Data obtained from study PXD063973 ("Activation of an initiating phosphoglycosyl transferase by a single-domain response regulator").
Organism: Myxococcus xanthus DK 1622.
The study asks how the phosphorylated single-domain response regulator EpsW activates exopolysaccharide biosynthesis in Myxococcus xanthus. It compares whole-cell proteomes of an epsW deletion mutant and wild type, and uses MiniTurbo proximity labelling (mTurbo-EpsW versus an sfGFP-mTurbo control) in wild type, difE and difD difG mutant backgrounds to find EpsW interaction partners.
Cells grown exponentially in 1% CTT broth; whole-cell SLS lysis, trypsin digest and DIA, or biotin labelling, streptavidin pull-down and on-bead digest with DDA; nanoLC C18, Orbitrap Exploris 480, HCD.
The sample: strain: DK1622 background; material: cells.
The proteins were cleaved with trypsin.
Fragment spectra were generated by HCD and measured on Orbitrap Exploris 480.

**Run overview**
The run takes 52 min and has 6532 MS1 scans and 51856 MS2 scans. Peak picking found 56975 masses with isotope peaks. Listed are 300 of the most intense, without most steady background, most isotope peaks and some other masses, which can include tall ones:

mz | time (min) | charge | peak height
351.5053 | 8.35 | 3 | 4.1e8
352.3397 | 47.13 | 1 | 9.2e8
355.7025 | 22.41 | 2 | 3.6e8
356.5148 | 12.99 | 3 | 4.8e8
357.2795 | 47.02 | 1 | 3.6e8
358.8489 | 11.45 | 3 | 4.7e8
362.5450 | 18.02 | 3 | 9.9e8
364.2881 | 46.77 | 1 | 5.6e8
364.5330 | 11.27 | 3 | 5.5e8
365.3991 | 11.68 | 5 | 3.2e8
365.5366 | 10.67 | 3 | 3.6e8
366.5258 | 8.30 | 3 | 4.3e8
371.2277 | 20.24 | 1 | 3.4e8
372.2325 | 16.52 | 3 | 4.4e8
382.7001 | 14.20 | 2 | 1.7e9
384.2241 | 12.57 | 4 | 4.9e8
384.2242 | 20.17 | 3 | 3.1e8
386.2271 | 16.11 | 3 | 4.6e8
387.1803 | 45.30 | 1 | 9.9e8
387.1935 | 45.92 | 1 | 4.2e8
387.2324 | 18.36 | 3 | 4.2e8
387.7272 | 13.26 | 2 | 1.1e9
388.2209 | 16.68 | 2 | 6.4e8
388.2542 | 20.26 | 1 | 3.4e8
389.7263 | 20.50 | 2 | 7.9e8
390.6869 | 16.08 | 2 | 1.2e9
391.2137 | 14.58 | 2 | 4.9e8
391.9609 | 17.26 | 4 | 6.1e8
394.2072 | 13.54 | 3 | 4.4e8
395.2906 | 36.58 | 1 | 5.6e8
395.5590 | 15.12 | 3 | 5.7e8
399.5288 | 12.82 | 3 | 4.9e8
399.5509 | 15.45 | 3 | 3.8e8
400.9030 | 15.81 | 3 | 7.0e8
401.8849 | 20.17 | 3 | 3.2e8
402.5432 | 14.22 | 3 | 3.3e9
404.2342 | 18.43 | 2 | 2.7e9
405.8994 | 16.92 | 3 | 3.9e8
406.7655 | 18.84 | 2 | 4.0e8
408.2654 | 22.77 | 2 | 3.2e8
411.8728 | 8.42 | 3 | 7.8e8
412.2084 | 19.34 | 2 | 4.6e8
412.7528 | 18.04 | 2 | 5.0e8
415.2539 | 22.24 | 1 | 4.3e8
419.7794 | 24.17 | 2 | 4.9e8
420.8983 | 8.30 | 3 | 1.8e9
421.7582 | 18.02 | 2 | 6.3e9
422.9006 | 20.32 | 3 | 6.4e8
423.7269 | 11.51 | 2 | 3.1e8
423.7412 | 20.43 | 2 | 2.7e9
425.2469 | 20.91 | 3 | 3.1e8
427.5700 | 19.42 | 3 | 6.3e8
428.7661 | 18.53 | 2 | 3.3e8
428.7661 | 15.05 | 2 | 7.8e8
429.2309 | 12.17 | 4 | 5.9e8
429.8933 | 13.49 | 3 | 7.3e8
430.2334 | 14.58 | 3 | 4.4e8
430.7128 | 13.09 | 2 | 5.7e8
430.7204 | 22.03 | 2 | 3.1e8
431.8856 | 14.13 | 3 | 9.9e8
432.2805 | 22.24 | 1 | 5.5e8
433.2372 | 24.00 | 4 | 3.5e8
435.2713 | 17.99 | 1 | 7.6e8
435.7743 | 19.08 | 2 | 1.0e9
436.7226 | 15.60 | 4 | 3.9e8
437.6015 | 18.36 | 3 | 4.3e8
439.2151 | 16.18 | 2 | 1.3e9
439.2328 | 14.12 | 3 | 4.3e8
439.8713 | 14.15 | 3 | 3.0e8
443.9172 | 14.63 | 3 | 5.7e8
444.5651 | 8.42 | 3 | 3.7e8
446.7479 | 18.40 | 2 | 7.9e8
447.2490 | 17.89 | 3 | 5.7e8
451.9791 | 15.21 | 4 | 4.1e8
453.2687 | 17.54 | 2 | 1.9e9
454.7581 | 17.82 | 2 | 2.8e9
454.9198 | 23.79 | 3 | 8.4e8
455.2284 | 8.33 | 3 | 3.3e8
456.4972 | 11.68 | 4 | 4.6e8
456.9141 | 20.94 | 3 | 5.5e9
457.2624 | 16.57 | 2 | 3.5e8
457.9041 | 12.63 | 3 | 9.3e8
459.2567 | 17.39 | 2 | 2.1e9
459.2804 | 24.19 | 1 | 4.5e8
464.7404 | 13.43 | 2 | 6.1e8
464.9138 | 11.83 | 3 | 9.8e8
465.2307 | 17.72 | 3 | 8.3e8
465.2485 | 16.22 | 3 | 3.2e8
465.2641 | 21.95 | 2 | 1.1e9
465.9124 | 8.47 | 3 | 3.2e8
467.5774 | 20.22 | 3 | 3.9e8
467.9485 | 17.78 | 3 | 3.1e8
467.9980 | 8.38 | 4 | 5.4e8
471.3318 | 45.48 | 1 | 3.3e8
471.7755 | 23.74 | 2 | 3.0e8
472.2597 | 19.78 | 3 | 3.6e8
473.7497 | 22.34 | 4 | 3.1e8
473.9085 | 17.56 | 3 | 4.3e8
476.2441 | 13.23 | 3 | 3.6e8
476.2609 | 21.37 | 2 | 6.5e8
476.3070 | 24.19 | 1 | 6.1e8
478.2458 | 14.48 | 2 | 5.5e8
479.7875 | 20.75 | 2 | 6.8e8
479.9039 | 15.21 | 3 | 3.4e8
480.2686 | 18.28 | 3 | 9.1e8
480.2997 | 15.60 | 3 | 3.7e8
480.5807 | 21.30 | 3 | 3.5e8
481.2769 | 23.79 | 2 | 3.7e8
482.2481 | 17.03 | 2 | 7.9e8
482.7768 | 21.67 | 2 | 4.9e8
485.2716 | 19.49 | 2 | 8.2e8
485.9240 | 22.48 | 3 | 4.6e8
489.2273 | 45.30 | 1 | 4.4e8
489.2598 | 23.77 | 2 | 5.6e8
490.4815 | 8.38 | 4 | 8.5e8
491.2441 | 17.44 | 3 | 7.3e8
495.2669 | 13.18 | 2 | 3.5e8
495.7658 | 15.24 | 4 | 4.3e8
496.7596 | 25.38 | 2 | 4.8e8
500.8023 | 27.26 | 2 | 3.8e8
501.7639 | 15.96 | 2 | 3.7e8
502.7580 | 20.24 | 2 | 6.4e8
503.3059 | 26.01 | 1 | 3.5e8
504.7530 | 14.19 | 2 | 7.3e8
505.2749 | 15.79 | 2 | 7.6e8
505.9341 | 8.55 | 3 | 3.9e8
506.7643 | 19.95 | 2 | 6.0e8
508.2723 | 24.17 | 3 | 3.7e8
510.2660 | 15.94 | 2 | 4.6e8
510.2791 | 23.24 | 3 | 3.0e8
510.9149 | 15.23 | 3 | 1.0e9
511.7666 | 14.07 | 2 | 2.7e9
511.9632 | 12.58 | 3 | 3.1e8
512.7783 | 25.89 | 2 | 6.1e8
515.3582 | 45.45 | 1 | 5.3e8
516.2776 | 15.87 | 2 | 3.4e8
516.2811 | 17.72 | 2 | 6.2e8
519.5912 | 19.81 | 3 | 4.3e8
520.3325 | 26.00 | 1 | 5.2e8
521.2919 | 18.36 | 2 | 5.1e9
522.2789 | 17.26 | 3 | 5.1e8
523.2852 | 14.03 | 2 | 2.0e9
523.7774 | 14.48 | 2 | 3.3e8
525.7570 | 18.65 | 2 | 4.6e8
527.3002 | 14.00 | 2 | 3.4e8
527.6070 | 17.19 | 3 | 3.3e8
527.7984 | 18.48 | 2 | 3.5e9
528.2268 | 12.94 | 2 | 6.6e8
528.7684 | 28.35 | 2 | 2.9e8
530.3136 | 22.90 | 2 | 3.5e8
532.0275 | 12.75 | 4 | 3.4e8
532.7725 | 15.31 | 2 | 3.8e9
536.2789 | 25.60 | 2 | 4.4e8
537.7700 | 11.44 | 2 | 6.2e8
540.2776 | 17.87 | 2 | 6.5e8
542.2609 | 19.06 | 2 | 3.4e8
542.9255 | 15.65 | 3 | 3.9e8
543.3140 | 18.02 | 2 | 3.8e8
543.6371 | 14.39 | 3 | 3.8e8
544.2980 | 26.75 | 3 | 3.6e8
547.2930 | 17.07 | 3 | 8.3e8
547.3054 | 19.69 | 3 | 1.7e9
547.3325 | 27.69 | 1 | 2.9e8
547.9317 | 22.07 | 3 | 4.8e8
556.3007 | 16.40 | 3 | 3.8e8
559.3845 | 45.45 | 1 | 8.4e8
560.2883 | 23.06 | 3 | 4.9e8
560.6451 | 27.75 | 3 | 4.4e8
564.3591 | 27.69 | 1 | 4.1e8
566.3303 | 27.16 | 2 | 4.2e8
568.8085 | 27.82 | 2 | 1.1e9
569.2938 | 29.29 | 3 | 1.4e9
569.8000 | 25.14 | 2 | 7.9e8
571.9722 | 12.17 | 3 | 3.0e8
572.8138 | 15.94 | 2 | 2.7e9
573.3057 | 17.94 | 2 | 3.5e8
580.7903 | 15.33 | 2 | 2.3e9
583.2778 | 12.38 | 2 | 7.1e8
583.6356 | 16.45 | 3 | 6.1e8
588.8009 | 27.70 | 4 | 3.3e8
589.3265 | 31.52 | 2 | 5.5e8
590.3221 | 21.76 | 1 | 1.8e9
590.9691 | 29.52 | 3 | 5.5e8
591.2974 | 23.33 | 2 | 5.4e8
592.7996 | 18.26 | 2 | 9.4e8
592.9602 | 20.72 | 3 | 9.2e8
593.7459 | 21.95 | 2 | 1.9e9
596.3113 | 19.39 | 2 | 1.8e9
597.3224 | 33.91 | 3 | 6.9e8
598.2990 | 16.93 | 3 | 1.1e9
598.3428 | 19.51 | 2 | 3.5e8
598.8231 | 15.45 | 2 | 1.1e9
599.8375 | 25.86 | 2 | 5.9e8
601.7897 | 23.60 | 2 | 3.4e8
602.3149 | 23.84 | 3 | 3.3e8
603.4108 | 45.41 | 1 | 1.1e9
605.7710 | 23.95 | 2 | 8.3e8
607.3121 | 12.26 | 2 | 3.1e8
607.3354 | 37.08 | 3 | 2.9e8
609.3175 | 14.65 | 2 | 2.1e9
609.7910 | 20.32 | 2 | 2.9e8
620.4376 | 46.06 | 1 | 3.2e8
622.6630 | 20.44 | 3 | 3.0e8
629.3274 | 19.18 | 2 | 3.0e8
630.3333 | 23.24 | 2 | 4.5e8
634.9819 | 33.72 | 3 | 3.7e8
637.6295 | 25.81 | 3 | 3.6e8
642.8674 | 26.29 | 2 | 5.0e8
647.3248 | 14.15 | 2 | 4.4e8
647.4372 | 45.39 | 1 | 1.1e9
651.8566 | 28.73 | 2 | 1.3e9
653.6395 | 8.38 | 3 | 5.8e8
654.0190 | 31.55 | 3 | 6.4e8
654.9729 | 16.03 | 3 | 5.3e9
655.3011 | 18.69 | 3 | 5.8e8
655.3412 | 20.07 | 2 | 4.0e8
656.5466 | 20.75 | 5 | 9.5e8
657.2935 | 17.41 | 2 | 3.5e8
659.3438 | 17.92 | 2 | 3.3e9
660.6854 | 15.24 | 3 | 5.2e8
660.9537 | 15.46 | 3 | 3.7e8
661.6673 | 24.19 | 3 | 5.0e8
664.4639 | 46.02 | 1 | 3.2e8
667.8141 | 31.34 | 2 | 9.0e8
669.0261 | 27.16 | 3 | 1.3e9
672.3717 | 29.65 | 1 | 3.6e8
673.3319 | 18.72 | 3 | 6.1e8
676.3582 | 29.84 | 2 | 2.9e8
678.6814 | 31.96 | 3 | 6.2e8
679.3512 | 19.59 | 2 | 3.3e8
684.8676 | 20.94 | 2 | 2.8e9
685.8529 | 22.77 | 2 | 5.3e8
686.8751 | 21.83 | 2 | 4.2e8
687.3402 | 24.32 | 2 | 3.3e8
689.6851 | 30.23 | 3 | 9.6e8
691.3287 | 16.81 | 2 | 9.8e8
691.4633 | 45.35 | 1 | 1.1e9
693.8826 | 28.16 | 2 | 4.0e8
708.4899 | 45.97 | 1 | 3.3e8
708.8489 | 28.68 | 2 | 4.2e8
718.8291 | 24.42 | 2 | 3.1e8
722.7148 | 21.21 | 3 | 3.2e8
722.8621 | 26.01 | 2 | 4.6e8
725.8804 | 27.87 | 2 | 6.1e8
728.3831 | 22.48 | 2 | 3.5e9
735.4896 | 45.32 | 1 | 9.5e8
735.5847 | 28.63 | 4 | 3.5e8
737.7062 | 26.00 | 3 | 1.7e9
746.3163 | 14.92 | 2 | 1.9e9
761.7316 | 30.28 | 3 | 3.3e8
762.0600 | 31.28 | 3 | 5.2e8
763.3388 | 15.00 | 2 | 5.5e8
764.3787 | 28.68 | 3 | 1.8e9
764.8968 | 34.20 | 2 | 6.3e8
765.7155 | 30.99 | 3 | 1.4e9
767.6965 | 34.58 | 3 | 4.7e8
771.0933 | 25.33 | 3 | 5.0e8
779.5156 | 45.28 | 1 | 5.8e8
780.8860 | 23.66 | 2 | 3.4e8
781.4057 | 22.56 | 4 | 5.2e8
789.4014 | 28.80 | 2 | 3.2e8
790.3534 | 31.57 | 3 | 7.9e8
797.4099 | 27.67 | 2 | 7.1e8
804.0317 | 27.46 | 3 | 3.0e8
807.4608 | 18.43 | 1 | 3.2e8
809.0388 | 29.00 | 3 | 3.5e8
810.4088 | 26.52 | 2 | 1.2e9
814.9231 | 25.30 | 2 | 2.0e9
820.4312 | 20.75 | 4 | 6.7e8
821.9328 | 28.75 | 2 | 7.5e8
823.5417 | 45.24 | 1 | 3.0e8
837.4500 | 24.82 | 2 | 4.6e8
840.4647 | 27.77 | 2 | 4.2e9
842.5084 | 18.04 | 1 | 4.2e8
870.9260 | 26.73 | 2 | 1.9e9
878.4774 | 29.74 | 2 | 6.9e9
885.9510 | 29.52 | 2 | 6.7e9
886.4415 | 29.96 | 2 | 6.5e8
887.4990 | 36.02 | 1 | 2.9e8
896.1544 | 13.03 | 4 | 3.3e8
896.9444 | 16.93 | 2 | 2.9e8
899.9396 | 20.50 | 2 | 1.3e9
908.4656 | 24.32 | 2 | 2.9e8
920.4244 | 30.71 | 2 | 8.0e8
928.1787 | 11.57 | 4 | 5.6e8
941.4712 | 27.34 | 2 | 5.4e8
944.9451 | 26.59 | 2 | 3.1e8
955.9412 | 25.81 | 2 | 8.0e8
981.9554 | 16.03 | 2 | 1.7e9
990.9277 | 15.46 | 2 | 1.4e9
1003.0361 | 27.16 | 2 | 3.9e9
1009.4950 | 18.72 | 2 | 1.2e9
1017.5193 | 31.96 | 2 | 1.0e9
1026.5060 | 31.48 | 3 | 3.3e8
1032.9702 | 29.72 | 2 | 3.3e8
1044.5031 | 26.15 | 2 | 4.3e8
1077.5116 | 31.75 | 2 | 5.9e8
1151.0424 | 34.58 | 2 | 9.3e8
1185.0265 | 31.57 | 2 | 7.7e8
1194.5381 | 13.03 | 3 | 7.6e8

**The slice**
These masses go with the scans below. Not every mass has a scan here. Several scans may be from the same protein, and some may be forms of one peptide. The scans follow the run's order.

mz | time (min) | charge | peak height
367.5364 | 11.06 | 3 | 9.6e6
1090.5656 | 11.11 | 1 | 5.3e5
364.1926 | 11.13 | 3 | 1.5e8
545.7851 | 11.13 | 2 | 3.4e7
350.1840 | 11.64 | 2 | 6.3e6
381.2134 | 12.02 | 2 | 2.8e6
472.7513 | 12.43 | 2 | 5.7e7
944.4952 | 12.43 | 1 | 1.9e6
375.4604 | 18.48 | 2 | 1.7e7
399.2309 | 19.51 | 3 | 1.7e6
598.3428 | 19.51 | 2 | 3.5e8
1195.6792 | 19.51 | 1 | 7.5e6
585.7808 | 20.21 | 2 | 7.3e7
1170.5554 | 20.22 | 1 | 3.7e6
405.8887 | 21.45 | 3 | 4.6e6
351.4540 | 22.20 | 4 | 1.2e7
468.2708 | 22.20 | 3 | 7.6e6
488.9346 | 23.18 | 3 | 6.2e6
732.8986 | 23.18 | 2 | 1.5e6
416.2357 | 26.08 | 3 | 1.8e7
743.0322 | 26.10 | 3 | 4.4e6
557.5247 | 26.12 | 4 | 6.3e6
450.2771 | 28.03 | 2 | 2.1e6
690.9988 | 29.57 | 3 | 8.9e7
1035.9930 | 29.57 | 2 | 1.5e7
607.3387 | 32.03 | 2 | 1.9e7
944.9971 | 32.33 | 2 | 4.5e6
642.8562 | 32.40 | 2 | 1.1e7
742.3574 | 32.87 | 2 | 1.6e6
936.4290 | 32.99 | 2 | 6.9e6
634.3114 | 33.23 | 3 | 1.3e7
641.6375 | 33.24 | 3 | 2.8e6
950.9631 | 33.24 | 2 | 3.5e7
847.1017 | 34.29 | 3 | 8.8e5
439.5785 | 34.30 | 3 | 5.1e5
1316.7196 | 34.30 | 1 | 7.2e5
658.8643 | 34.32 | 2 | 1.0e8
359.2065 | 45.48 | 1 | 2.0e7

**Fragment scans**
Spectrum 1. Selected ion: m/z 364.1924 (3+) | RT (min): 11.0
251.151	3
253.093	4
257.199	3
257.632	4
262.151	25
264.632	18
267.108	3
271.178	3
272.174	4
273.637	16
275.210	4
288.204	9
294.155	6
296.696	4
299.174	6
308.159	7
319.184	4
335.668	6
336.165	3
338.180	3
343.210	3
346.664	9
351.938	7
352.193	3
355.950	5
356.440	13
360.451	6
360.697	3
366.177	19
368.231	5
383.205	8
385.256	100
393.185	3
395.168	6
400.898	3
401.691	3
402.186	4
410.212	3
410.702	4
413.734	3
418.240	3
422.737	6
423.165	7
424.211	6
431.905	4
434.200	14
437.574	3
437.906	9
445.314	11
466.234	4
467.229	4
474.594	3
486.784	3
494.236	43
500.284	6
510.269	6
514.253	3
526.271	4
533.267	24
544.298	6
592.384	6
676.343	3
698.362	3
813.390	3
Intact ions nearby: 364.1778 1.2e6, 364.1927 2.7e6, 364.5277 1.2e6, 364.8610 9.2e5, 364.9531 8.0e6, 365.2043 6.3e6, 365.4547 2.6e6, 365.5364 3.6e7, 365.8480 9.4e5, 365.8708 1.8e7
Proposed peptide: VHEQPDPLR (99%)
Peaks accounted for:
385.256 y3
494.236 b4
366.177 b3
288.204 y2
299.174 y5++
395.168 internal HEQ
500.284 y4
368.231 y3-NH3
402.186 b7++
338.180 a3
271.178 y2-NH3
393.185 b7-H2O++

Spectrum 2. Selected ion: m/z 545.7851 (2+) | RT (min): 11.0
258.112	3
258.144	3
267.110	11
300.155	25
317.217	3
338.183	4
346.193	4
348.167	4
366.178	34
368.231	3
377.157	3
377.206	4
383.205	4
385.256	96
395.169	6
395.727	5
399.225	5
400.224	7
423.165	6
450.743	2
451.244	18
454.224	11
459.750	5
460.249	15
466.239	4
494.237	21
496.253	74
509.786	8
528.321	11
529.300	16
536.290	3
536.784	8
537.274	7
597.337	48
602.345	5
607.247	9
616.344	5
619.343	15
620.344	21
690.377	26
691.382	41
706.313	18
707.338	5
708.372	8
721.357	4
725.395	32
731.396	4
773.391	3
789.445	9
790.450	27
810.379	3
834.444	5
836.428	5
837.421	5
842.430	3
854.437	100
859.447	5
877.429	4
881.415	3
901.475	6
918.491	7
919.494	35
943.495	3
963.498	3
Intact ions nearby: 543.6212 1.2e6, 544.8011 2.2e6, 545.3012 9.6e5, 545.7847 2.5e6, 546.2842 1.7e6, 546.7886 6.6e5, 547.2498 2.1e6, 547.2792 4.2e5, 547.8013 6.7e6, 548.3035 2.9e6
The same neutral mass as scan 1, in a different charge state and at about the same time. The peaks in common include that scan's b3, b4 and y3.
Proposed peptide: VHEQPDPLR (99%)
Peaks accounted for:
854.437 y7
385.256 y3
496.253 y8++
597.337 y5
366.178 b3
725.395 y6
494.237 b4
706.313 b6
267.110 internal HE
708.372 y6-NH3
536.784 precursor-H2O++
537.274 precursor-NH3++
395.169 internal HEQ
836.428 y7-H2O
338.183 a3
348.167 b3-H2O
466.239 a4
368.231 y3-NH3
377.157 internal HEQ-H2O

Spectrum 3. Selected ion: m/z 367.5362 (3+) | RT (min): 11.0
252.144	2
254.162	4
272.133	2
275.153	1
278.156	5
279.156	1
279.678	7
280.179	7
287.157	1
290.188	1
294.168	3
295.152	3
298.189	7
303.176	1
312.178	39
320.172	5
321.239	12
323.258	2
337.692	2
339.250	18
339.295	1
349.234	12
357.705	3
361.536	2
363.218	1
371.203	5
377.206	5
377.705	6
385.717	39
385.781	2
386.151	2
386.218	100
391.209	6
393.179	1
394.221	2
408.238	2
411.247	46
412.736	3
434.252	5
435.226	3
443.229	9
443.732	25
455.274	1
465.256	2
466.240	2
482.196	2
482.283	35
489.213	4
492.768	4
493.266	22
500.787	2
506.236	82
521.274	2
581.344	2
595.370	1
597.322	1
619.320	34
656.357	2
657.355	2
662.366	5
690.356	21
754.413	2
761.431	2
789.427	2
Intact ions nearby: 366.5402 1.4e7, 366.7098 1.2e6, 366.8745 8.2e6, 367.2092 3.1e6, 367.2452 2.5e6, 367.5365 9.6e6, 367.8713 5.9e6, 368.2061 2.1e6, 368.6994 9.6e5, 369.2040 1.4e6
Proposed peptide: RYADLAVHR (99%)
Peaks accounted for:
506.236 b4
411.247 y3
312.178 y2
482.283 y4
619.320 b5
690.356 b6
298.189 y5++
391.209 b3
662.366 a6
320.172 b2
489.213 b4-NH3
295.152 y2-NH3
294.168 y2-H2O
465.256 y4-NH3
761.431 a7
789.427 b7
361.536 precursor-H2O+++
394.221 y3-NH3
595.370 y5
363.218 a3

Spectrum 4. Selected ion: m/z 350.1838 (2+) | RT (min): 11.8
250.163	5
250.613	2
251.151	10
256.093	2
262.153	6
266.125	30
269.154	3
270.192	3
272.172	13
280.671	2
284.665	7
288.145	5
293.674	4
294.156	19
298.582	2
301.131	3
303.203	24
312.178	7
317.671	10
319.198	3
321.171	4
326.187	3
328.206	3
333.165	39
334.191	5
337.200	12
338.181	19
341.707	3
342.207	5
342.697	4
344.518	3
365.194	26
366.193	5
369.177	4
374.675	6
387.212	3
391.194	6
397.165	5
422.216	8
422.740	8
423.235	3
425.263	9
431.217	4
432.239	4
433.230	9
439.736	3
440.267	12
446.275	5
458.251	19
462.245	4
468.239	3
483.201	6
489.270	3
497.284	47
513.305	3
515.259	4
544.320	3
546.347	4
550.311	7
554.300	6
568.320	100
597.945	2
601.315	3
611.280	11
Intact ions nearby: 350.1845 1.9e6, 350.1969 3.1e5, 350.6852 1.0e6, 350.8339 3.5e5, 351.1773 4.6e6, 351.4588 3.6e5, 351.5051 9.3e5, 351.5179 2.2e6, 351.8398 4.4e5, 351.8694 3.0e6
Proposed peptide: MAGHVGK (90%)
Peaks accounted for:
568.320 y6
497.284 y5
266.125 internal AGH
365.194 internal AGHV
303.203 y3
294.156 internal GHV
440.267 y4
284.665 y6++
397.165 b4
423.235 y4-NH3

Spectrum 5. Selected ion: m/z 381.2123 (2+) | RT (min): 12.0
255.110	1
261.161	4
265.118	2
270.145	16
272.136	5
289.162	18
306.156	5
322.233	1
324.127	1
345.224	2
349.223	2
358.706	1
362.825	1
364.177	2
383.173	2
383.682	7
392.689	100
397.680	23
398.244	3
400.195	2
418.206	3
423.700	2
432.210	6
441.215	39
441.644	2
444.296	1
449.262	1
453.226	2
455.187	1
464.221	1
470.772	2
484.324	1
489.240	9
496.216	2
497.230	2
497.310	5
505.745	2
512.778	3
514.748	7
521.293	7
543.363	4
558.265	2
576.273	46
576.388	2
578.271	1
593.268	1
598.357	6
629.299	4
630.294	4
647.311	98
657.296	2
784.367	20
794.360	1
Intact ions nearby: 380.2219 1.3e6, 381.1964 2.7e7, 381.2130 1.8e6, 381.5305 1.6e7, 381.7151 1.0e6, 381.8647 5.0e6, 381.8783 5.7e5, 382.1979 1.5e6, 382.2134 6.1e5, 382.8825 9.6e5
Proposed peptide: YTVKPGP (75%); or something unlisted (25%)
Peaks accounted for:
270.145 y3
598.357 y6
497.310 y5
398.244 y4
265.118 b2

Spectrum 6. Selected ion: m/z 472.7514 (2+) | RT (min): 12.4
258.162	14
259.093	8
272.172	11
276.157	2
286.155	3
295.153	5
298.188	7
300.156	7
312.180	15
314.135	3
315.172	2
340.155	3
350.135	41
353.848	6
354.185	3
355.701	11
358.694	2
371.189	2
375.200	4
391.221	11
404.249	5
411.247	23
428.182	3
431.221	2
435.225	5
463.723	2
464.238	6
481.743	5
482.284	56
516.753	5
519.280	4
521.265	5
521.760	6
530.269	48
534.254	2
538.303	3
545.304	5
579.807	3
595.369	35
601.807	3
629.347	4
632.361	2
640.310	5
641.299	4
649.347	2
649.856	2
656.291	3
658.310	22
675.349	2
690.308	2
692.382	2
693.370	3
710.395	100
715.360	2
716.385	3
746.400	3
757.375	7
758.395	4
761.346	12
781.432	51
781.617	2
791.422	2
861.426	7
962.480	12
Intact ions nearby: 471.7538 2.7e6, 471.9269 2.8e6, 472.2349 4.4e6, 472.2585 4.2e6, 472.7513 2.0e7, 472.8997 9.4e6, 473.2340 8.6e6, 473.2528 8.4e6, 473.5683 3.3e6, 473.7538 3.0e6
Against scan 3, the neutral mass is about 156.10 Da lighter. Recurring here: scan 3's y2, y3, y4, y5 and y5++. Shifted by that mass: that scan's b4 to 350.135 (b3 here), b6 to 534.254 (b5 here).
Proposed peptide: YADLAVHR (99%)
Peaks accounted for:
710.395 y6
482.284 y4
781.432 y7
350.135 b3
595.369 y5
411.247 y3
312.180 y2
391.221 y7++
355.701 y6++
298.188 y5++
300.156 internal ADL
464.238 precursor-NH3++
295.153 y2-NH3
693.370 y6-NH3
534.254 b5
692.382 y6-H2O
Likely also present: EEVPTDNLDKEK/3 at m/z 472.90, with b2 259.093, y2 276.157, y3 404.249, y4 519.280, y5 632.361, y6 746.400, y7 861.426, y8 962.480

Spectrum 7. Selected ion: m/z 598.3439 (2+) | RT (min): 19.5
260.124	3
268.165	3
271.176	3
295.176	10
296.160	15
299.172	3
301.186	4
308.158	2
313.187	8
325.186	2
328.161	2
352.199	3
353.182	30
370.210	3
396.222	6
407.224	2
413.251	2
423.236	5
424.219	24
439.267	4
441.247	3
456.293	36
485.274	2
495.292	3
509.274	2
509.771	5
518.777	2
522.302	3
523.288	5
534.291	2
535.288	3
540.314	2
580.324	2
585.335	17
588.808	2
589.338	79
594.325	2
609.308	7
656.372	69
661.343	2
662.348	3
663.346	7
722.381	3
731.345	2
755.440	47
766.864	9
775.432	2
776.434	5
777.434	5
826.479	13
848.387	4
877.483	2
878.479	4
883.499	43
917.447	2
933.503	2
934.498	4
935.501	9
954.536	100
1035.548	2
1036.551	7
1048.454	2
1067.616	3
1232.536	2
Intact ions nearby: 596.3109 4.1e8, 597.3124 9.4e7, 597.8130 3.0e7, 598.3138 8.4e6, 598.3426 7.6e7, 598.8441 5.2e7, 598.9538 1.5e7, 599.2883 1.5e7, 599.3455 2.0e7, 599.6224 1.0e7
Proposed peptide: QIAGAVAEPALR (99%)
Peaks accounted for:
954.536 y10
589.338 precursor-H2O++
656.372 y6
755.440 y7
883.499 y9
456.293 y4
353.182 b4-NH3
424.219 b5-NH3
585.335 y5
296.160 b3-NH3
826.479 y8
295.176 b3-H2O
313.187 b3
423.236 b5-H2O
523.288 b6-NH3
439.267 y4-NH3
370.210 b4
722.381 b8-H2O
522.302 b6-H2O
271.176 y2-NH3
352.199 b4-H2O
1067.616 y11
299.172 internal AGAV
441.247 b5
413.251 a5
594.325 b7-NH3
540.314 b6

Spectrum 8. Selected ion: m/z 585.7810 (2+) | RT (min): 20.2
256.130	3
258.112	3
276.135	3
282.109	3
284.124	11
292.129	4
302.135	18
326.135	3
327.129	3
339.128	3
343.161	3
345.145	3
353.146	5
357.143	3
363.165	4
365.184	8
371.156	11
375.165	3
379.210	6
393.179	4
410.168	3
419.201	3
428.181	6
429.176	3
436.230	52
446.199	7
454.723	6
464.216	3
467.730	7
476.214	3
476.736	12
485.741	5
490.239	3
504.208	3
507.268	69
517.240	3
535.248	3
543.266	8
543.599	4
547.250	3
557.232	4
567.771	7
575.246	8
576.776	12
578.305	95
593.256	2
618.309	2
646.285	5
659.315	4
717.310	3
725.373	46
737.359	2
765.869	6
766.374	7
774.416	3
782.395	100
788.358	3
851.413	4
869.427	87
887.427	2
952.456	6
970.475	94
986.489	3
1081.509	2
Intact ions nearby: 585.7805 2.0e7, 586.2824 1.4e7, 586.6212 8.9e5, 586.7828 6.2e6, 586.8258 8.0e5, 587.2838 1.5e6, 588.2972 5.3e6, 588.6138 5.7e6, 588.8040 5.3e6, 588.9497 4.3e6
Proposed peptide: AETSGFAAGFGR (99%)
Peaks accounted for:
782.395 y8
578.305 y6
970.475 y10
869.427 y9
507.268 y5
436.230 y4
725.373 y7
302.135 b3
576.776 precursor-H2O++
476.736 y10-H2O++
371.156 b4-H2O
284.124 b3-H2O
575.246 b6-H2O
428.181 b5-H2O
379.210 y3
952.456 y10-H2O
485.741 y10++
646.285 b7-H2O
851.413 y9-H2O
292.129 internal SGF
363.165 internal SGFA
393.179 internal TSGF
419.201 y4-NH3
276.135 internal GFA
490.239 y5-NH3
1081.509 y11-H2O
593.256 b6

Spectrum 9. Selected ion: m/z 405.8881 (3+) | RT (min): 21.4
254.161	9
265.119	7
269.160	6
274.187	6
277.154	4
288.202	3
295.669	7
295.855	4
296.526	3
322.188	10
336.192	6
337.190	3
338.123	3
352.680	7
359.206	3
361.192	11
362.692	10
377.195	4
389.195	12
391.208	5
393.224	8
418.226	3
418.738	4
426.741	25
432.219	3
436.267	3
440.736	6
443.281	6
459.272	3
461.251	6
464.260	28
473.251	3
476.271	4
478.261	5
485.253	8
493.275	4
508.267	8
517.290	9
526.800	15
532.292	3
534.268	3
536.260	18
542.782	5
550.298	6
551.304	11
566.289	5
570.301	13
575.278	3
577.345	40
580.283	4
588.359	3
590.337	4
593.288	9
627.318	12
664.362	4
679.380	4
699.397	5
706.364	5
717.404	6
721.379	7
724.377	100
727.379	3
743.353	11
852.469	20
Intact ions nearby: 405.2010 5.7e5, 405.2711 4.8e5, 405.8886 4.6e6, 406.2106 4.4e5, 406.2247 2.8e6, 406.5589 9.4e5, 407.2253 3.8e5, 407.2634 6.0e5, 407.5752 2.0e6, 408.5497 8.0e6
Proposed peptide: YTVKPGPHFGL (99%)
Peaks accounted for:
724.377 y7
426.741 y8++
852.469 y8
536.260 internal PGPHF
526.800 y10++
570.301 y5
627.318 y6
389.195 internal PGPH
362.692 y7++
265.119 b2
440.736 b8++
336.192 y3
542.782 b10++
476.271 y9++
418.226 y8-NH3++
432.219 b8-NH3++
534.268 b10-NH3++
473.251 y4

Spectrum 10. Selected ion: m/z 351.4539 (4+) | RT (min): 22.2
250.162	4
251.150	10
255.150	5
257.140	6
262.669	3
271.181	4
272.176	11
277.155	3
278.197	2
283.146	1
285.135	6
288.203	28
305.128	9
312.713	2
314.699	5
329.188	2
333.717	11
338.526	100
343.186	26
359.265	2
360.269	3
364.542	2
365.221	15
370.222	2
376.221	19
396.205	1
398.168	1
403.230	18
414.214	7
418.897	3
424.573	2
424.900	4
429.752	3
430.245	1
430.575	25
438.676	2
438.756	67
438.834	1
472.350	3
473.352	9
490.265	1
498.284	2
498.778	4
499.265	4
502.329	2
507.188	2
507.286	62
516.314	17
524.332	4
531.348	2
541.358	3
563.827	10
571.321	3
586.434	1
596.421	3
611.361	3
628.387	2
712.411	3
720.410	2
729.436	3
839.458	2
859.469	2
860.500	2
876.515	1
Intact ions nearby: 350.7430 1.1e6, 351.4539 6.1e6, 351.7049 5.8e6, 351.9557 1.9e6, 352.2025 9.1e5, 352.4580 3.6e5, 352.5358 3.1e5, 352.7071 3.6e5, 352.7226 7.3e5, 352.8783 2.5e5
Proposed peptide: LYLHFTSPIRR (99%)
Peaks accounted for:
338.526 y8+++
438.756 y7++
507.286 y8++
430.575 y10+++
376.221 y9+++
365.221 y6++
251.150 internal LH
563.827 y9++
414.214 internal YLH
285.135 internal HF
257.140 internal HF-CO
255.150 b4-H2O++
314.699 y5++
271.181 y4++
499.265 internal LHFT
524.332 y4-NH3
712.411 y6-NH3
277.155 b2
729.436 y6
429.752 y7-H2O++
262.669 y4-NH3++
611.361 y5-NH3
541.358 y4
628.387 y5
498.284 y8-H2O++
430.245 y7-NH3++

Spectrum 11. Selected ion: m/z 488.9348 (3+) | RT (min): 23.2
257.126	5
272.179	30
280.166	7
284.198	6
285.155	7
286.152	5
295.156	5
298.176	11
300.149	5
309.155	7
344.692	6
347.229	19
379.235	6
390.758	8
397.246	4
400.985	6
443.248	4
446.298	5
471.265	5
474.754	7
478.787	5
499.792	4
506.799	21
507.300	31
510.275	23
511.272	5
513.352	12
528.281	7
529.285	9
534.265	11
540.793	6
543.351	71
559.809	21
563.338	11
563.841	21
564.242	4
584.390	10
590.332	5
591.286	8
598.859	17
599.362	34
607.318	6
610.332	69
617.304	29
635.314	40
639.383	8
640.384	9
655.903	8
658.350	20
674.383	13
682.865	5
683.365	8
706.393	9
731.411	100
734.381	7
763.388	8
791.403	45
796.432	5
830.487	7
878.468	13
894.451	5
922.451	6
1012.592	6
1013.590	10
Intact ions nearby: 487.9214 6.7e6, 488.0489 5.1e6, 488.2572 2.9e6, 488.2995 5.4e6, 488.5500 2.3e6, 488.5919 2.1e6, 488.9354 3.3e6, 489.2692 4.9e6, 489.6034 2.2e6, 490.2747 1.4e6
Proposed peptide: ERTFTVGMPVTVK (99%)
Peaks accounted for:
731.411 y7
543.351 y5
791.403 b7
635.314 b5
272.179 y5++
617.304 b5-H2O
347.229 y3
674.383 y6
298.176 internal PVT
534.265 b4
706.393 a6
734.381 b6
830.487 y8
309.155 b5-H2O++
280.166 internal PVT-H2O
922.451 b8
607.318 a5
446.298 y4
286.152 b2
590.332 y11++
894.451 a8
397.246 internal PVTV
Likely also present: ILGVQQIAIGGADKAPLRK/4 at m/z 487.80, with b3 284.198, y4 513.352, y5 584.390, b6 639.383, y10 1012.592

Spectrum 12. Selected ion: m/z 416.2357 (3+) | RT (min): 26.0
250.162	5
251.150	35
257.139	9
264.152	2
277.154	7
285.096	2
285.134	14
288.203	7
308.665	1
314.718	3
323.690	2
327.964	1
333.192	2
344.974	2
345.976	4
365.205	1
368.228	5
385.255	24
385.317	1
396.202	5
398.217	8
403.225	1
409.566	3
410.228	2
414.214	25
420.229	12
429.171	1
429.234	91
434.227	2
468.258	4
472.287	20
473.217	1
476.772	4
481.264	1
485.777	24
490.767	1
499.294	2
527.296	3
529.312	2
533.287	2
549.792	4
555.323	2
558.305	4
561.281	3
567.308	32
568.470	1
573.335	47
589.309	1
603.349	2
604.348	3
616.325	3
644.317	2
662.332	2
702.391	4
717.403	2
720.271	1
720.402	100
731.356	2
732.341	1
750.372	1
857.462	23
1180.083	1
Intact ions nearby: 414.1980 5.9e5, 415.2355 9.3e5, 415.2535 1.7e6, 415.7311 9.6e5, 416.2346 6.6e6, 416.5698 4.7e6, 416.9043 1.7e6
Against scan 10, this peptide measures about 156.10 Da lighter. The peaks in common include scan 10's b2. Moved by the same mass, divided by the ion's charge: that scan's y4 to 385.255 (y3 here), y5 to 472.287 (y4 here), y6 to 573.335 (y5 here), y8++ to 429.234 (y7++ here), y9++ to 485.777 (y8++ here).
Proposed peptide: LYLHFTSPIR (99%)
Peaks accounted for:
720.402 y6
429.234 y7++
573.335 y5
251.150 internal LH
567.308 y9++
414.214 internal YLH
485.777 y8++
385.255 y3
857.462 y7
472.287 y4
285.134 internal HF
420.229 y7-H2O++
257.139 internal HF-CO
398.217 internal LHF
277.154 b2
288.203 y2
368.228 y3-NH3
558.305 y9-H2O++
702.391 y6-H2O
476.772 y8-H2O++
527.296 b4
561.281 internal YLHF
410.228 precursor-H2O+++
555.323 y5-H2O
264.152 b4++
473.217 internal HFTS

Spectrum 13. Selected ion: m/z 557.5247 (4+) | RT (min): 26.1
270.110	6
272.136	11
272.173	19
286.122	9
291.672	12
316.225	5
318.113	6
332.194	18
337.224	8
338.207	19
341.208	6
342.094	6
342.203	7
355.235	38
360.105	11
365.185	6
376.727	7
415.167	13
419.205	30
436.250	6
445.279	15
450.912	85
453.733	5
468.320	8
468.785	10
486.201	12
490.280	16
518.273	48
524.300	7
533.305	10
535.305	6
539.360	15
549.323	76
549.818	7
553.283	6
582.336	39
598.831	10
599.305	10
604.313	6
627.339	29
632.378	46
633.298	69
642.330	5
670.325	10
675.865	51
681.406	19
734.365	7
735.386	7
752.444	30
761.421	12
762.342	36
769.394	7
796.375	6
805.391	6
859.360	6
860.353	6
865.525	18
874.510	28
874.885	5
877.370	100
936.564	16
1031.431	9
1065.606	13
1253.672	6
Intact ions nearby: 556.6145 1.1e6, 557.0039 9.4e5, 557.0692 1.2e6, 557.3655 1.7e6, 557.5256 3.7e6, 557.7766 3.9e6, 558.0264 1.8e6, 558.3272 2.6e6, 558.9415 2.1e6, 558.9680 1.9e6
Proposed peptide: RDFVDEDPGMEALAVHINAK (99%)
Peaks accounted for:
877.370 b7
450.912 y13+++
633.298 b5
675.865 y13++
518.273 b4
582.336 y5
355.235 internal ALAV
762.342 b6
419.205 b3
752.444 y7
627.339 y12++
681.406 y6
332.194 y3
865.525 y8
490.280 a4
936.564 y9
445.279 y4
415.167 internal PGME
1065.606 y10
291.672 y5++
486.201 internal PGMEA
360.105 internal DED
272.136 b2
533.305 y10++
468.785 y9++
598.831 y11++
286.122 internal PGM
524.300 y10-H2O++
376.727 y7++
341.208 y6++
859.360 b7-H2O
1253.672 y12
270.110 internal DPG
318.113 internal GME
342.094 internal DED-H2O

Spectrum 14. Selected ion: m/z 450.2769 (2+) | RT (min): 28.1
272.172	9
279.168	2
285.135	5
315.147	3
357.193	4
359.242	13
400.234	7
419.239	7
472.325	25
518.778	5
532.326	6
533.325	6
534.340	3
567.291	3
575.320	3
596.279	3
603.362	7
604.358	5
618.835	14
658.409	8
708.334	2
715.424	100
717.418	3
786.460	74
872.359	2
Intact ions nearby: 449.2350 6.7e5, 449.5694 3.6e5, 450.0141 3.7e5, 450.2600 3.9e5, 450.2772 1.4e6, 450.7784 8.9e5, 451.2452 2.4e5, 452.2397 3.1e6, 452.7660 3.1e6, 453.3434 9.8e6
Proposed peptide: IAGWLLAR (99%)
Peaks accounted for:
715.424 y6
786.460 y7
472.325 y4
359.242 y3
658.409 y5
357.193 internal GWL
315.147 internal AGW

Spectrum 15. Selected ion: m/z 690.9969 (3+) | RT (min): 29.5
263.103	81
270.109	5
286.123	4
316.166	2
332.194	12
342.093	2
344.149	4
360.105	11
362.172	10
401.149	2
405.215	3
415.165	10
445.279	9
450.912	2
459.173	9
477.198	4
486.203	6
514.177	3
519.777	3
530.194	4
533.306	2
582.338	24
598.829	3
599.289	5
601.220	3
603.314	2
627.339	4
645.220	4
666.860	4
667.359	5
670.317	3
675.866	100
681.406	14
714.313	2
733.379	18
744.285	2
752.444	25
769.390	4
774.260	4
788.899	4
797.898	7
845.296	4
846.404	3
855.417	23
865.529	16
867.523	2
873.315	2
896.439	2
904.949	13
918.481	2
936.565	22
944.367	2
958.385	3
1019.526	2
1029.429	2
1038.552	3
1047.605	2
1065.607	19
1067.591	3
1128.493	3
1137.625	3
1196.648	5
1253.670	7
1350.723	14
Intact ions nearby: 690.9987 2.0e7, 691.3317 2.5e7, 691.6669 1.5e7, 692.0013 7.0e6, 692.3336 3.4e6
Compared with scan 13, this peptide measures about 156.10 Da lighter. Shared peaks include that scan's y8, y9, y10, y10++, y11++, y12, y12++ and y13++. Shifted by that mass: that scan's b3 to 263.103 (b2 here), b4 to 362.172 (b3 here), b5 to 477.198 (b4 here).
Proposed peptide: DFVDEDPGMEALAVHINAK (99%)
Peaks accounted for:
675.866 y13++
263.103 b2
752.444 y7
582.338 y5
855.417 y16++
936.565 y9
1065.607 y10
733.379 y14++
865.529 y8
1350.723 y13
681.406 y6
904.949 y17++
332.194 y3
360.105 internal DED
415.165 internal PGME
362.172 b3
445.279 y4
459.173 internal VDED
1253.670 y12
797.898 y15++
486.203 internal PGMEA
667.359 y13-NH3++
1196.648 y11
270.109 internal DPG
599.289 internal PGMEAL
344.149 internal VDE
627.339 y12++
788.899 y15-H2O++
286.123 internal PGM
477.198 b4
666.860 y13-H2O++
598.829 y11++
846.404 y16-H2O++
1047.605 y10-H2O
401.149 internal DPGM
533.306 y10++
896.439 y17-NH3++
342.093 internal DED-H2O

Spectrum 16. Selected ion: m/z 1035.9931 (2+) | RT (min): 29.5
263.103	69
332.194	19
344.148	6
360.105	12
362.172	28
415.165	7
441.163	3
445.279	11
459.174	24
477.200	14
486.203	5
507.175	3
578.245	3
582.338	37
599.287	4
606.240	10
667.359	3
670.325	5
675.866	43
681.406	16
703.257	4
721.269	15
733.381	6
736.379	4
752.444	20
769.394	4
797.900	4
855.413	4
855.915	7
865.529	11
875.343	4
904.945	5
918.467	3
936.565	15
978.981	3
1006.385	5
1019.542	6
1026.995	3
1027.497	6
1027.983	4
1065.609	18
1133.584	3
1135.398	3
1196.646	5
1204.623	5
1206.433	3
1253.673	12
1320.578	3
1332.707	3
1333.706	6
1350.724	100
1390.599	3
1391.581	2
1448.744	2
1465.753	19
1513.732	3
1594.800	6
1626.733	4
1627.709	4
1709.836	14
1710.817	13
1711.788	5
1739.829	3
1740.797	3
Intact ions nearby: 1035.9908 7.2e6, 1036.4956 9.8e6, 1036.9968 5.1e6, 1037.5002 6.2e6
Same neutral mass as scan 15, in a different charge state and at about the same time. Recurring here: that scan's y11, y12, y13, y13++, y14++, y15++, y16++ and y17++.
Proposed peptide: DFVDEDPGMEALAVHINAK (99%)
Peaks accounted for:
1350.724 y13
263.103 b2
675.866 y13++
582.338 y5
362.172 b3
459.174 internal VDED
752.444 y7
332.194 y3
1465.753 y14
1065.609 y10
681.406 y6
936.565 y9
721.269 b6
1709.836 y16
477.200 b4
1253.673 y12
360.105 internal DED
445.279 y4
865.529 y8
606.240 b5
855.915 y16++ M+1
415.165 internal PGME
1333.706 y13-NH3
1027.497 precursor-H2O++ M+1
344.148 internal VDE
733.381 y14++
1594.800 y15
486.203 internal PGMEA
1006.385 b9
904.945 y17++
1196.646 y11
855.413 y16++
599.287 internal PGMEAL
875.343 b8
703.257 b6-H2O
797.900 y15++
1332.707 y13-H2O
1026.995 precursor-H2O++
578.245 a5
1390.599 b13
667.359 y13-NH3++

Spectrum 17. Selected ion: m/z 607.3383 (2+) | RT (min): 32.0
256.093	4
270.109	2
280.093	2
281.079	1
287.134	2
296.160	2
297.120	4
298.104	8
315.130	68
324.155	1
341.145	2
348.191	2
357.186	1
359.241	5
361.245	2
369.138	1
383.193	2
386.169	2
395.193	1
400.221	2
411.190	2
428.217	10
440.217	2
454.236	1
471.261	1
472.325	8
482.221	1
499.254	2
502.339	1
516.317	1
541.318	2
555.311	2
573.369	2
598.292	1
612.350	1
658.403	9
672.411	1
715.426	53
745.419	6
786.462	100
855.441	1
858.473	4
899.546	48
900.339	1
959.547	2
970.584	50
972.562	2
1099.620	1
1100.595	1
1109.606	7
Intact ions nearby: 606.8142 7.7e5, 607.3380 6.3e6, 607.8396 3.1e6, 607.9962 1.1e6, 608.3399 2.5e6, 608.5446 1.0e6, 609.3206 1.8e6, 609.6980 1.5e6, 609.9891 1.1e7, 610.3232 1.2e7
Against scan 14, this peptide measures about 314.12 Da heavier. Recurring here: that scan's y3, y4, y5, y6 and y7.
Proposed peptide: NEAIAGWLLAR (99%)
Peaks accounted for:
786.462 y7
315.130 b3
715.426 y6
970.584 y9
899.546 y8
428.217 b4
658.403 y5
298.104 b3-NH3
472.325 y4
359.241 y3
297.120 b3-H2O
411.190 b4-NH3
287.134 a3
499.254 b5
400.221 a4
1099.620 y10
482.221 b5-NH3
855.441 b8

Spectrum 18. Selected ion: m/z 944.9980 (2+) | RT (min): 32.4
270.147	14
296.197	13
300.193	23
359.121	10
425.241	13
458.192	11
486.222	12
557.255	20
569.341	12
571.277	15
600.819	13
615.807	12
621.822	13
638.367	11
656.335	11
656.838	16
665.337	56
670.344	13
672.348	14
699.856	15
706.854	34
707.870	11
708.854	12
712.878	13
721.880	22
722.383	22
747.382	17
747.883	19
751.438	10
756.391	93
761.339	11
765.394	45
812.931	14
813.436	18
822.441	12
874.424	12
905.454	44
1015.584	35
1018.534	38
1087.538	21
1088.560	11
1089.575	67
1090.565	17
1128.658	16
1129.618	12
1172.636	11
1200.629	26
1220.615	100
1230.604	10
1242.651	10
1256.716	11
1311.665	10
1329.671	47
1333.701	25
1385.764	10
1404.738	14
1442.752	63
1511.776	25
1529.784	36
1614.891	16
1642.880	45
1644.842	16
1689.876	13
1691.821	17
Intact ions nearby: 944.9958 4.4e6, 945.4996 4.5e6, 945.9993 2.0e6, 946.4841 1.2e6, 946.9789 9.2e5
Proposed peptide: VTSTDEQLGRIELSLVE (99%)
Peaks accounted for:
756.391 b14-H2O++
1442.752 b13
665.337 b12++
1329.671 b12
765.394 b14++
1642.880 b15
1529.784 b14
1015.584 y9
1200.629 b11
1511.776 b14-H2O
300.193 internal SLV
722.383 b13++ M+1
721.880 b13++
1087.538 b10
813.436 b15-NH3++
656.838 b12-H2O++ M+1
1128.658 y10
270.147 b3-H2O
812.931 b15-H2O++
712.878 b13-H2O++
600.819 b11++
874.424 b8
486.222 b5-H2O
1256.716 y11
656.335 b12-H2O++
761.339 b7
1172.636 a11
1385.764 y12
1311.665 b12-H2O
Likely also present: VVDGDAIMAIC(+57.02)TGELVAR/2 at m/z 945.48, with b6 557.255, b7 670.344, y8 905.454, y9 1018.534, y10 1089.575, y11 1220.615, y12 1333.701, y13 1404.738, y16 1691.821

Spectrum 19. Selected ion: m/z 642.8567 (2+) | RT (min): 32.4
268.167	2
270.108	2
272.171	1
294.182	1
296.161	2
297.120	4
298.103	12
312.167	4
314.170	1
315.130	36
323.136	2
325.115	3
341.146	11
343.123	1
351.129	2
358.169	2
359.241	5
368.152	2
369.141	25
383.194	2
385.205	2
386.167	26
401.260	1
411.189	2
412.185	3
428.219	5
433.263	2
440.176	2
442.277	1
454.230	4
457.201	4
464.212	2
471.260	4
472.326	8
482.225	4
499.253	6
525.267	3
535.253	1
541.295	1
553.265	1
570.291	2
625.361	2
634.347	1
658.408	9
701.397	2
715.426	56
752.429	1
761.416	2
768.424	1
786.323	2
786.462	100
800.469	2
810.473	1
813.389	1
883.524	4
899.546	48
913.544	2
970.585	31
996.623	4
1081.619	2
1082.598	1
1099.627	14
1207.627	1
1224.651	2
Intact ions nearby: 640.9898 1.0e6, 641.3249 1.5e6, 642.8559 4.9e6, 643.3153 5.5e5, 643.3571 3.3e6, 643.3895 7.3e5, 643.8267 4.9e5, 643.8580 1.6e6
Compared with scan 17, this peptide measures about 71.04 Da heavier. Recurring here: that scan's y3, y4, y5, y6, y7, y8, y9 and y10. Shifted by that mass: that scan's b3 to 386.167 (b4 here), b4 to 499.253 (b5 here), b5 to 570.291 (b6 here).
Proposed peptide: ANEAIAGWLLAR (98%)
Peaks accounted for:
786.462 y7
715.426 y6
899.546 y8
315.130 b3
970.585 y9
386.167 b4
369.141 b4-NH3
1099.627 y10
298.103 b3-NH3
658.408 y5
472.326 y4
499.253 b5
359.241 y3
482.225 b5-NH3
471.260 a5
297.120 b3-H2O
570.291 b6
1081.619 y10-H2O
296.161 internal EAI-H2O
634.347 precursor-NH3++
813.389 b8
314.170 internal EAI
553.265 b6-NH3
1082.598 y10-NH3

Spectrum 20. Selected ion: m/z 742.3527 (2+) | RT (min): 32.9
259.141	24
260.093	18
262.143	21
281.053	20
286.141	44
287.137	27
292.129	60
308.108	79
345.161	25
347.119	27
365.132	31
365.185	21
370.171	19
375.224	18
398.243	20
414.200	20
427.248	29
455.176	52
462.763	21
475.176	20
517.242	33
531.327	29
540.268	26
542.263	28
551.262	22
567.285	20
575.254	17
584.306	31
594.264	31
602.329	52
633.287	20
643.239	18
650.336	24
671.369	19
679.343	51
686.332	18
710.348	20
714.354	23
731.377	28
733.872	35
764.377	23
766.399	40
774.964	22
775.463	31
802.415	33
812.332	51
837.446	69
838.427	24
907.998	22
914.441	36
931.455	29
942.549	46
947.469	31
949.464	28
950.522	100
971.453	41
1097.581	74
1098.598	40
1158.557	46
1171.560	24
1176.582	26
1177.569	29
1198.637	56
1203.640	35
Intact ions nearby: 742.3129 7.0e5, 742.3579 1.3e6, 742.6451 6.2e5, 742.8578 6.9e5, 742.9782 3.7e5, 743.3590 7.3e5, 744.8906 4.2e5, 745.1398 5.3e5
Proposed peptide: VADLNAFAETSGFAA (90%)
Peaks accounted for:
1158.557 b12-H2O
286.141 b3
971.453 y10
802.415 b8
584.306 b6
931.455 b9
731.377 b7
714.354 b7-NH3
365.185 y4
567.285 b6-NH3

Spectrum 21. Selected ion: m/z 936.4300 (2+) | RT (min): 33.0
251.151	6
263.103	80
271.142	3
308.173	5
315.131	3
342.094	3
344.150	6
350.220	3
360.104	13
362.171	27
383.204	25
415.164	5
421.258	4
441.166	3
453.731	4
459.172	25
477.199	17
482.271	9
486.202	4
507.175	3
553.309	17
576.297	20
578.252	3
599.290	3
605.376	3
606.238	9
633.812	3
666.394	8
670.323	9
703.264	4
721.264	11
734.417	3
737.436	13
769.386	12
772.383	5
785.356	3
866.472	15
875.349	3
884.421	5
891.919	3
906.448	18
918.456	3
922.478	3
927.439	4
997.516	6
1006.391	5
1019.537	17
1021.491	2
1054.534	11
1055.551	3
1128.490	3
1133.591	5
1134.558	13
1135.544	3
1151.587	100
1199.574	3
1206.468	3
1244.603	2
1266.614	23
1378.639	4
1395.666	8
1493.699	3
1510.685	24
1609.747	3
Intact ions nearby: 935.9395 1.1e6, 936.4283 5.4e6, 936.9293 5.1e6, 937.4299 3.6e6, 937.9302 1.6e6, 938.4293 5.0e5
Compared with scan 15, the neutral mass is about 199.12 Da lighter. Shared peaks include scan 15's b2, b3 and b4. Shifted by that mass: that scan's y6 to 482.271 (y4 here), y7 to 553.309 (y5 here), y8 to 666.394 (y6 here), y9 to 737.436 (y7 here), y10 to 866.472 (y8 here).
Proposed peptide: DFVDEDPGMEALAVHIN (99%)
Peaks accounted for:
1151.587 y11
263.103 b2
362.171 b3
383.204 y3
459.172 internal VDED
1510.685 y14
1266.614 y12
576.297 y11++
553.309 y5
477.199 b4
866.472 y8
360.104 internal DED
737.436 y7
1134.558 y11-NH3
721.264 b6
1054.534 y10
606.238 b5
482.271 y4
666.394 y6
1395.666 y13
997.516 y9
251.151 internal HI
308.173 internal AVH
415.164 internal PGME
1006.391 b9
703.264 b6-H2O
421.258 internal LAVH
486.202 internal PGMEA
1378.639 y13-NH3
875.349 b8
1609.747 y15
1206.468 b11
342.094 internal DED-H2O
350.220 internal VHI
633.812 y12++
599.290 internal PGMEAL

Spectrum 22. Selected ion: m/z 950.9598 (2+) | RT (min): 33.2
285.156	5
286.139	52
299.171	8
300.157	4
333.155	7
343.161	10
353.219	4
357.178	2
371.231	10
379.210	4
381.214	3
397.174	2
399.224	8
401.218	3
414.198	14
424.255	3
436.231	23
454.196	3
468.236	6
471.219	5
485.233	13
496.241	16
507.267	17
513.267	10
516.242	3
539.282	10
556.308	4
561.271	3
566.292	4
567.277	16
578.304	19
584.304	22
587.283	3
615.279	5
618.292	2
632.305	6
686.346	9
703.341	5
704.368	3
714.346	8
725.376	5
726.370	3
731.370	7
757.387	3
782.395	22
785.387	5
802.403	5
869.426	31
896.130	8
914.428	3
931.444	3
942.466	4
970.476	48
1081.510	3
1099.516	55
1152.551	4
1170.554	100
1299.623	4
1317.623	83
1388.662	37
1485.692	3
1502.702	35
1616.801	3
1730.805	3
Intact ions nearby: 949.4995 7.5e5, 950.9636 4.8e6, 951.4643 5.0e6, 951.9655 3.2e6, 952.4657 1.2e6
Relative to scan 20, this peptide measures about 417.21 Da heavier. Recurring here: scan 20's b3, b6, b7, b8 and b9. Shifted by that mass: that scan's y4 to 782.395 (y8 here), y10 to 1388.662 (y14 here).
Proposed peptide: VADLNAFAETSGFAAGFGR (99%)
Peaks accounted for:
1170.554 y12
1317.623 y13
1099.516 y11
286.139 b3
970.476 y10
1388.662 y14
1502.702 y15
869.426 y9
436.231 y4
584.304 b6
782.395 y8
578.304 y6
507.267 y5
567.277 b6-NH3
496.241 b5-NH3
414.198 internal ADLN
513.267 b5
371.231 a4
343.161 internal DLN
399.224 b4
714.346 b7-NH3
299.171 internal LNA
731.370 b7
333.155 internal NAF
725.376 y7
802.403 b8
785.387 b8-NH3
1299.623 y13-H2O
1152.551 y12-H2O
379.210 y3
300.157 internal ADL
556.308 a6
566.292 b6-H2O
1081.510 y11-H2O
931.444 b9
1730.805 y17
381.214 b4-H2O
914.428 b9-NH3

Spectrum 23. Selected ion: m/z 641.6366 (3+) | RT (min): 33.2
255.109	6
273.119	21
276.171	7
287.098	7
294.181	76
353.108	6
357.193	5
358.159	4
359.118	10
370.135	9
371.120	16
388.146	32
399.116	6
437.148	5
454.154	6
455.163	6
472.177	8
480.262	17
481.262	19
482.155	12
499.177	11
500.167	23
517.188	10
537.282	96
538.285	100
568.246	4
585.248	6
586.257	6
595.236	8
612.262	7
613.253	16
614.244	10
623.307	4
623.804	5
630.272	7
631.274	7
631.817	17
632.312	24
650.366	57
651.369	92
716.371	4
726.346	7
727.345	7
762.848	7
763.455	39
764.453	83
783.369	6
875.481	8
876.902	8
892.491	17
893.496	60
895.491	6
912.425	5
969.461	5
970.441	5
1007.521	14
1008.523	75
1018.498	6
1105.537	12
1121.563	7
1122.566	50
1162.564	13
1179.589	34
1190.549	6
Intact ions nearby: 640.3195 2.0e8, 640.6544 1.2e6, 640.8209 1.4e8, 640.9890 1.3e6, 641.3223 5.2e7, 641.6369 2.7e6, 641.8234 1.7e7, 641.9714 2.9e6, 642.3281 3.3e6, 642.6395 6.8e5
Proposed peptide: VADLNAFAETSGFAAGFGR with a sodium ion in place of a proton (+21.982 Da) (unlocalised) (35%); or GVVC(+57.02)EDTSDLESVARER with an M+1 precursor (20%); or something unlisted (45%)
The fragments do not clearly separate these candidates.
Fragments explained for the first candidate:
876.902 y17++
762.848 y15++
912.425 y18++

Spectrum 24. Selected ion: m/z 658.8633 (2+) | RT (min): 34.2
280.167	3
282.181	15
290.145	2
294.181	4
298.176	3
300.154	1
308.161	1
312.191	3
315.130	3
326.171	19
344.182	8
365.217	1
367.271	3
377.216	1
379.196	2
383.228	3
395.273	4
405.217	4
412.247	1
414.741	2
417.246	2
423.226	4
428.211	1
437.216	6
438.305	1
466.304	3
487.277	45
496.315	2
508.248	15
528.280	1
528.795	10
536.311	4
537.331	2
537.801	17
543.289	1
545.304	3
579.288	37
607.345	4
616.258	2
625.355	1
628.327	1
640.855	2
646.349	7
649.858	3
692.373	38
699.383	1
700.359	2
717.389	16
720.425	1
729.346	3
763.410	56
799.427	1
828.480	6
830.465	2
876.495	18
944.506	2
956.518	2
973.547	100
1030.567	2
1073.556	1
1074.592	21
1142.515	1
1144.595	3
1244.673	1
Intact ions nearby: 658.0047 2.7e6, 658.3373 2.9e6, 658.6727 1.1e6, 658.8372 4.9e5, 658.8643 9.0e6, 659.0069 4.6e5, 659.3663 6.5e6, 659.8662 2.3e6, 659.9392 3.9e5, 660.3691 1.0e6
Proposed peptide: ELTPLALAAFDR (99%)
Peaks accounted for:
973.547 y9
763.410 y7
487.277 y9++
692.373 y6
579.288 y5
1074.592 y10
326.171 b3-H2O
876.495 y8
537.801 y10++
508.248 y4
282.181 internal PLA
528.795 y10-H2O++
344.182 b3
437.216 y3
607.345 b6-H2O
536.311 b5-H2O
423.226 b4-H2O
294.181 internal LTP-H2O
383.228 internal TPLA
649.858 precursor-H2O++
466.304 internal PLALA
312.191 internal LTP
290.145 y2
956.518 y9-NH3
625.355 b6
720.425 b7-H2O
Likely also present: AETDAQLVAENIATQLER/3 at m/z 658.00, with y3 417.246, y4 545.304, b6 616.258, y5 646.349, y6 717.389, b7 729.346, y9 1073.556, y10 1144.595

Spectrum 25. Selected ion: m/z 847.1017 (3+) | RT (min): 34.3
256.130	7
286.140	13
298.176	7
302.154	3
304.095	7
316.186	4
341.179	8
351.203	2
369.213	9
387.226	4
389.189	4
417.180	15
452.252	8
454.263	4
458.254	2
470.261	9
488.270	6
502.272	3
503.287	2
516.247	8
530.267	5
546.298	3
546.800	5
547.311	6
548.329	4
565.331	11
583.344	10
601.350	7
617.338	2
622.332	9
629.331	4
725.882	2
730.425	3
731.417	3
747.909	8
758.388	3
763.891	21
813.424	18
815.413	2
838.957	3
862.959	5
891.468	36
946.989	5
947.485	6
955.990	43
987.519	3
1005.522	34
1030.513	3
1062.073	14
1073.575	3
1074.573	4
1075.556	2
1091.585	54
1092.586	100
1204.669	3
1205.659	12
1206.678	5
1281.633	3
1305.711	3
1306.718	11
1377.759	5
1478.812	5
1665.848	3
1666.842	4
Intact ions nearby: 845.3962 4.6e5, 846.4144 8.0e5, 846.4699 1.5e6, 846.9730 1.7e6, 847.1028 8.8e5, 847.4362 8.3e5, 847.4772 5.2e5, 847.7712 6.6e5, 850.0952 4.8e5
Proposed peptide: LDGMLVEGVVPADALSGGPFRPDAR (90%)
Peaks accounted for:
1092.586 b11-H2O
955.990 y19++
891.468 y18++
1005.522 y20++
763.891 y15++
813.424 y16++
417.180 b4
1062.073 y21++
286.140 b3
622.332 y12++
304.095 internal DGM
947.485 y19-NH3++
862.959 y17++
530.267 b5
946.989 y19-H2O++
389.189 a4
629.331 b6
502.272 a5
302.154 internal GML
458.254 internal GPFR

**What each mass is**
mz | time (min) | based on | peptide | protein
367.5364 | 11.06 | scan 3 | RYADLAVHR | exoribonuclease II (Q1DGB6)
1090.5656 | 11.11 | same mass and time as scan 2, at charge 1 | VHEQPDPLR | exoribonuclease II (Q1DGB6)
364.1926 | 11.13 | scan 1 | VHEQPDPLR | exoribonuclease II (Q1DGB6)
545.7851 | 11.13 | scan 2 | VHEQPDPLR | exoribonuclease II (Q1DGB6)
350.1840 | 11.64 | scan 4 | MAGHVGK | exoribonuclease II (Q1DGB6)
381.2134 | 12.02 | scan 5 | YTVKPGP (uncertain) | exoribonuclease II (Q1DGB6), if the peptide is right
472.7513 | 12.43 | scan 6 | YADLAVHR | exoribonuclease II (Q1DGB6)
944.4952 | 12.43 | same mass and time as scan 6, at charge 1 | YADLAVHR | exoribonuclease II (Q1DGB6)
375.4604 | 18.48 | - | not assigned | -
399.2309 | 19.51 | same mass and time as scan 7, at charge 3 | QIAGAVAEPALR | exoribonuclease II (Q1DGB6)
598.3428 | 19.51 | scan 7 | QIAGAVAEPALR | exoribonuclease II (Q1DGB6)
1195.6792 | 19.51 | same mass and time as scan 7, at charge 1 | QIAGAVAEPALR | exoribonuclease II (Q1DGB6)
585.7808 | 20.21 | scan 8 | AETSGFAAGFGR | exoribonuclease II (Q1DGB6)
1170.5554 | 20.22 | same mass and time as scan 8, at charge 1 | AETSGFAAGFGR | exoribonuclease II (Q1DGB6)
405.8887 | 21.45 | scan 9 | YTVKPGPHFGL | exoribonuclease II (Q1DGB6)
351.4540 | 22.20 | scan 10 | LYLHFTSPIRR | exoribonuclease II (Q1DGB6)
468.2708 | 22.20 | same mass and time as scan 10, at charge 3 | LYLHFTSPIRR | exoribonuclease II (Q1DGB6)
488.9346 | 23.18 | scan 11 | ERTFTVGMPVTVK | exoribonuclease II (Q1DGB6)
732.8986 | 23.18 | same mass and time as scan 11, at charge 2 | ERTFTVGMPVTVK | exoribonuclease II (Q1DGB6)
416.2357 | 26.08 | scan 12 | LYLHFTSPIR | exoribonuclease II (Q1DGB6)
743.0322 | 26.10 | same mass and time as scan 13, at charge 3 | RDFVDEDPGMEALAVHINAK | exoribonuclease II (Q1DGB6)
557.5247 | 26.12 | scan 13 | RDFVDEDPGMEALAVHINAK | exoribonuclease II (Q1DGB6)
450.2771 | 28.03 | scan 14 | IAGWLLAR | exoribonuclease II (Q1DGB6)
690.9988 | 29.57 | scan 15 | DFVDEDPGMEALAVHINAK | exoribonuclease II (Q1DGB6)
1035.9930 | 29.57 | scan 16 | DFVDEDPGMEALAVHINAK | exoribonuclease II (Q1DGB6)
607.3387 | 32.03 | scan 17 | NEAIAGWLLAR | exoribonuclease II (Q1DGB6)
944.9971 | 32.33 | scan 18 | VTSTDEQLGRIELSLVE | exoribonuclease II (Q1DGB6)
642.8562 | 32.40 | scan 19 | ANEAIAGWLLAR | exoribonuclease II (Q1DGB6)
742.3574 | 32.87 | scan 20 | VADLNAFAETSGFAA | exoribonuclease II (Q1DGB6)
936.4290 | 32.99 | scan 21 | DFVDEDPGMEALAVHIN | exoribonuclease II (Q1DGB6)
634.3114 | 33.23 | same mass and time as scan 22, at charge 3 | VADLNAFAETSGFAAGFGR | exoribonuclease II (Q1DGB6)
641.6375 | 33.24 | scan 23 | VADLNAFAETSGFAAGFGR and a sodium ion in place of a proton (+21.982 Da), position not fixed by the fragments (only a guess) | exoribonuclease II (Q1DGB6), if the peptide is right
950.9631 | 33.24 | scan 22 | VADLNAFAETSGFAAGFGR | exoribonuclease II (Q1DGB6)
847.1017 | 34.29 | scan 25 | LDGMLVEGVVPADALSGGPFRPDAR | exoribonuclease II (Q1DGB6)
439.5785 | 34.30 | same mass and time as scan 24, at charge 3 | ELTPLALAAFDR | exoribonuclease II (Q1DGB6)
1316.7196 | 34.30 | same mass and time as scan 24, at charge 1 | ELTPLALAAFDR | exoribonuclease II (Q1DGB6)
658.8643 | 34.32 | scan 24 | ELTPLALAAFDR | exoribonuclease II (Q1DGB6)
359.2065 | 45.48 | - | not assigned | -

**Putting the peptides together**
- Scans 1, 2, 3, 4, 6, 7, 8, 9, 10, 11, 12, 13, 14, 15, 16, 17, 18, 19, 20, 21, 22, 24 and 25: 21 peptides of exoribonuclease II (MXAN_0024, Q1DGB6). These scans cover residues 383-394, 402-453, 465-475, 479-497, 507-526, 546-552, 570-594 and 602-631 of its 631 residues. Scans 5 and 23 may belong here too.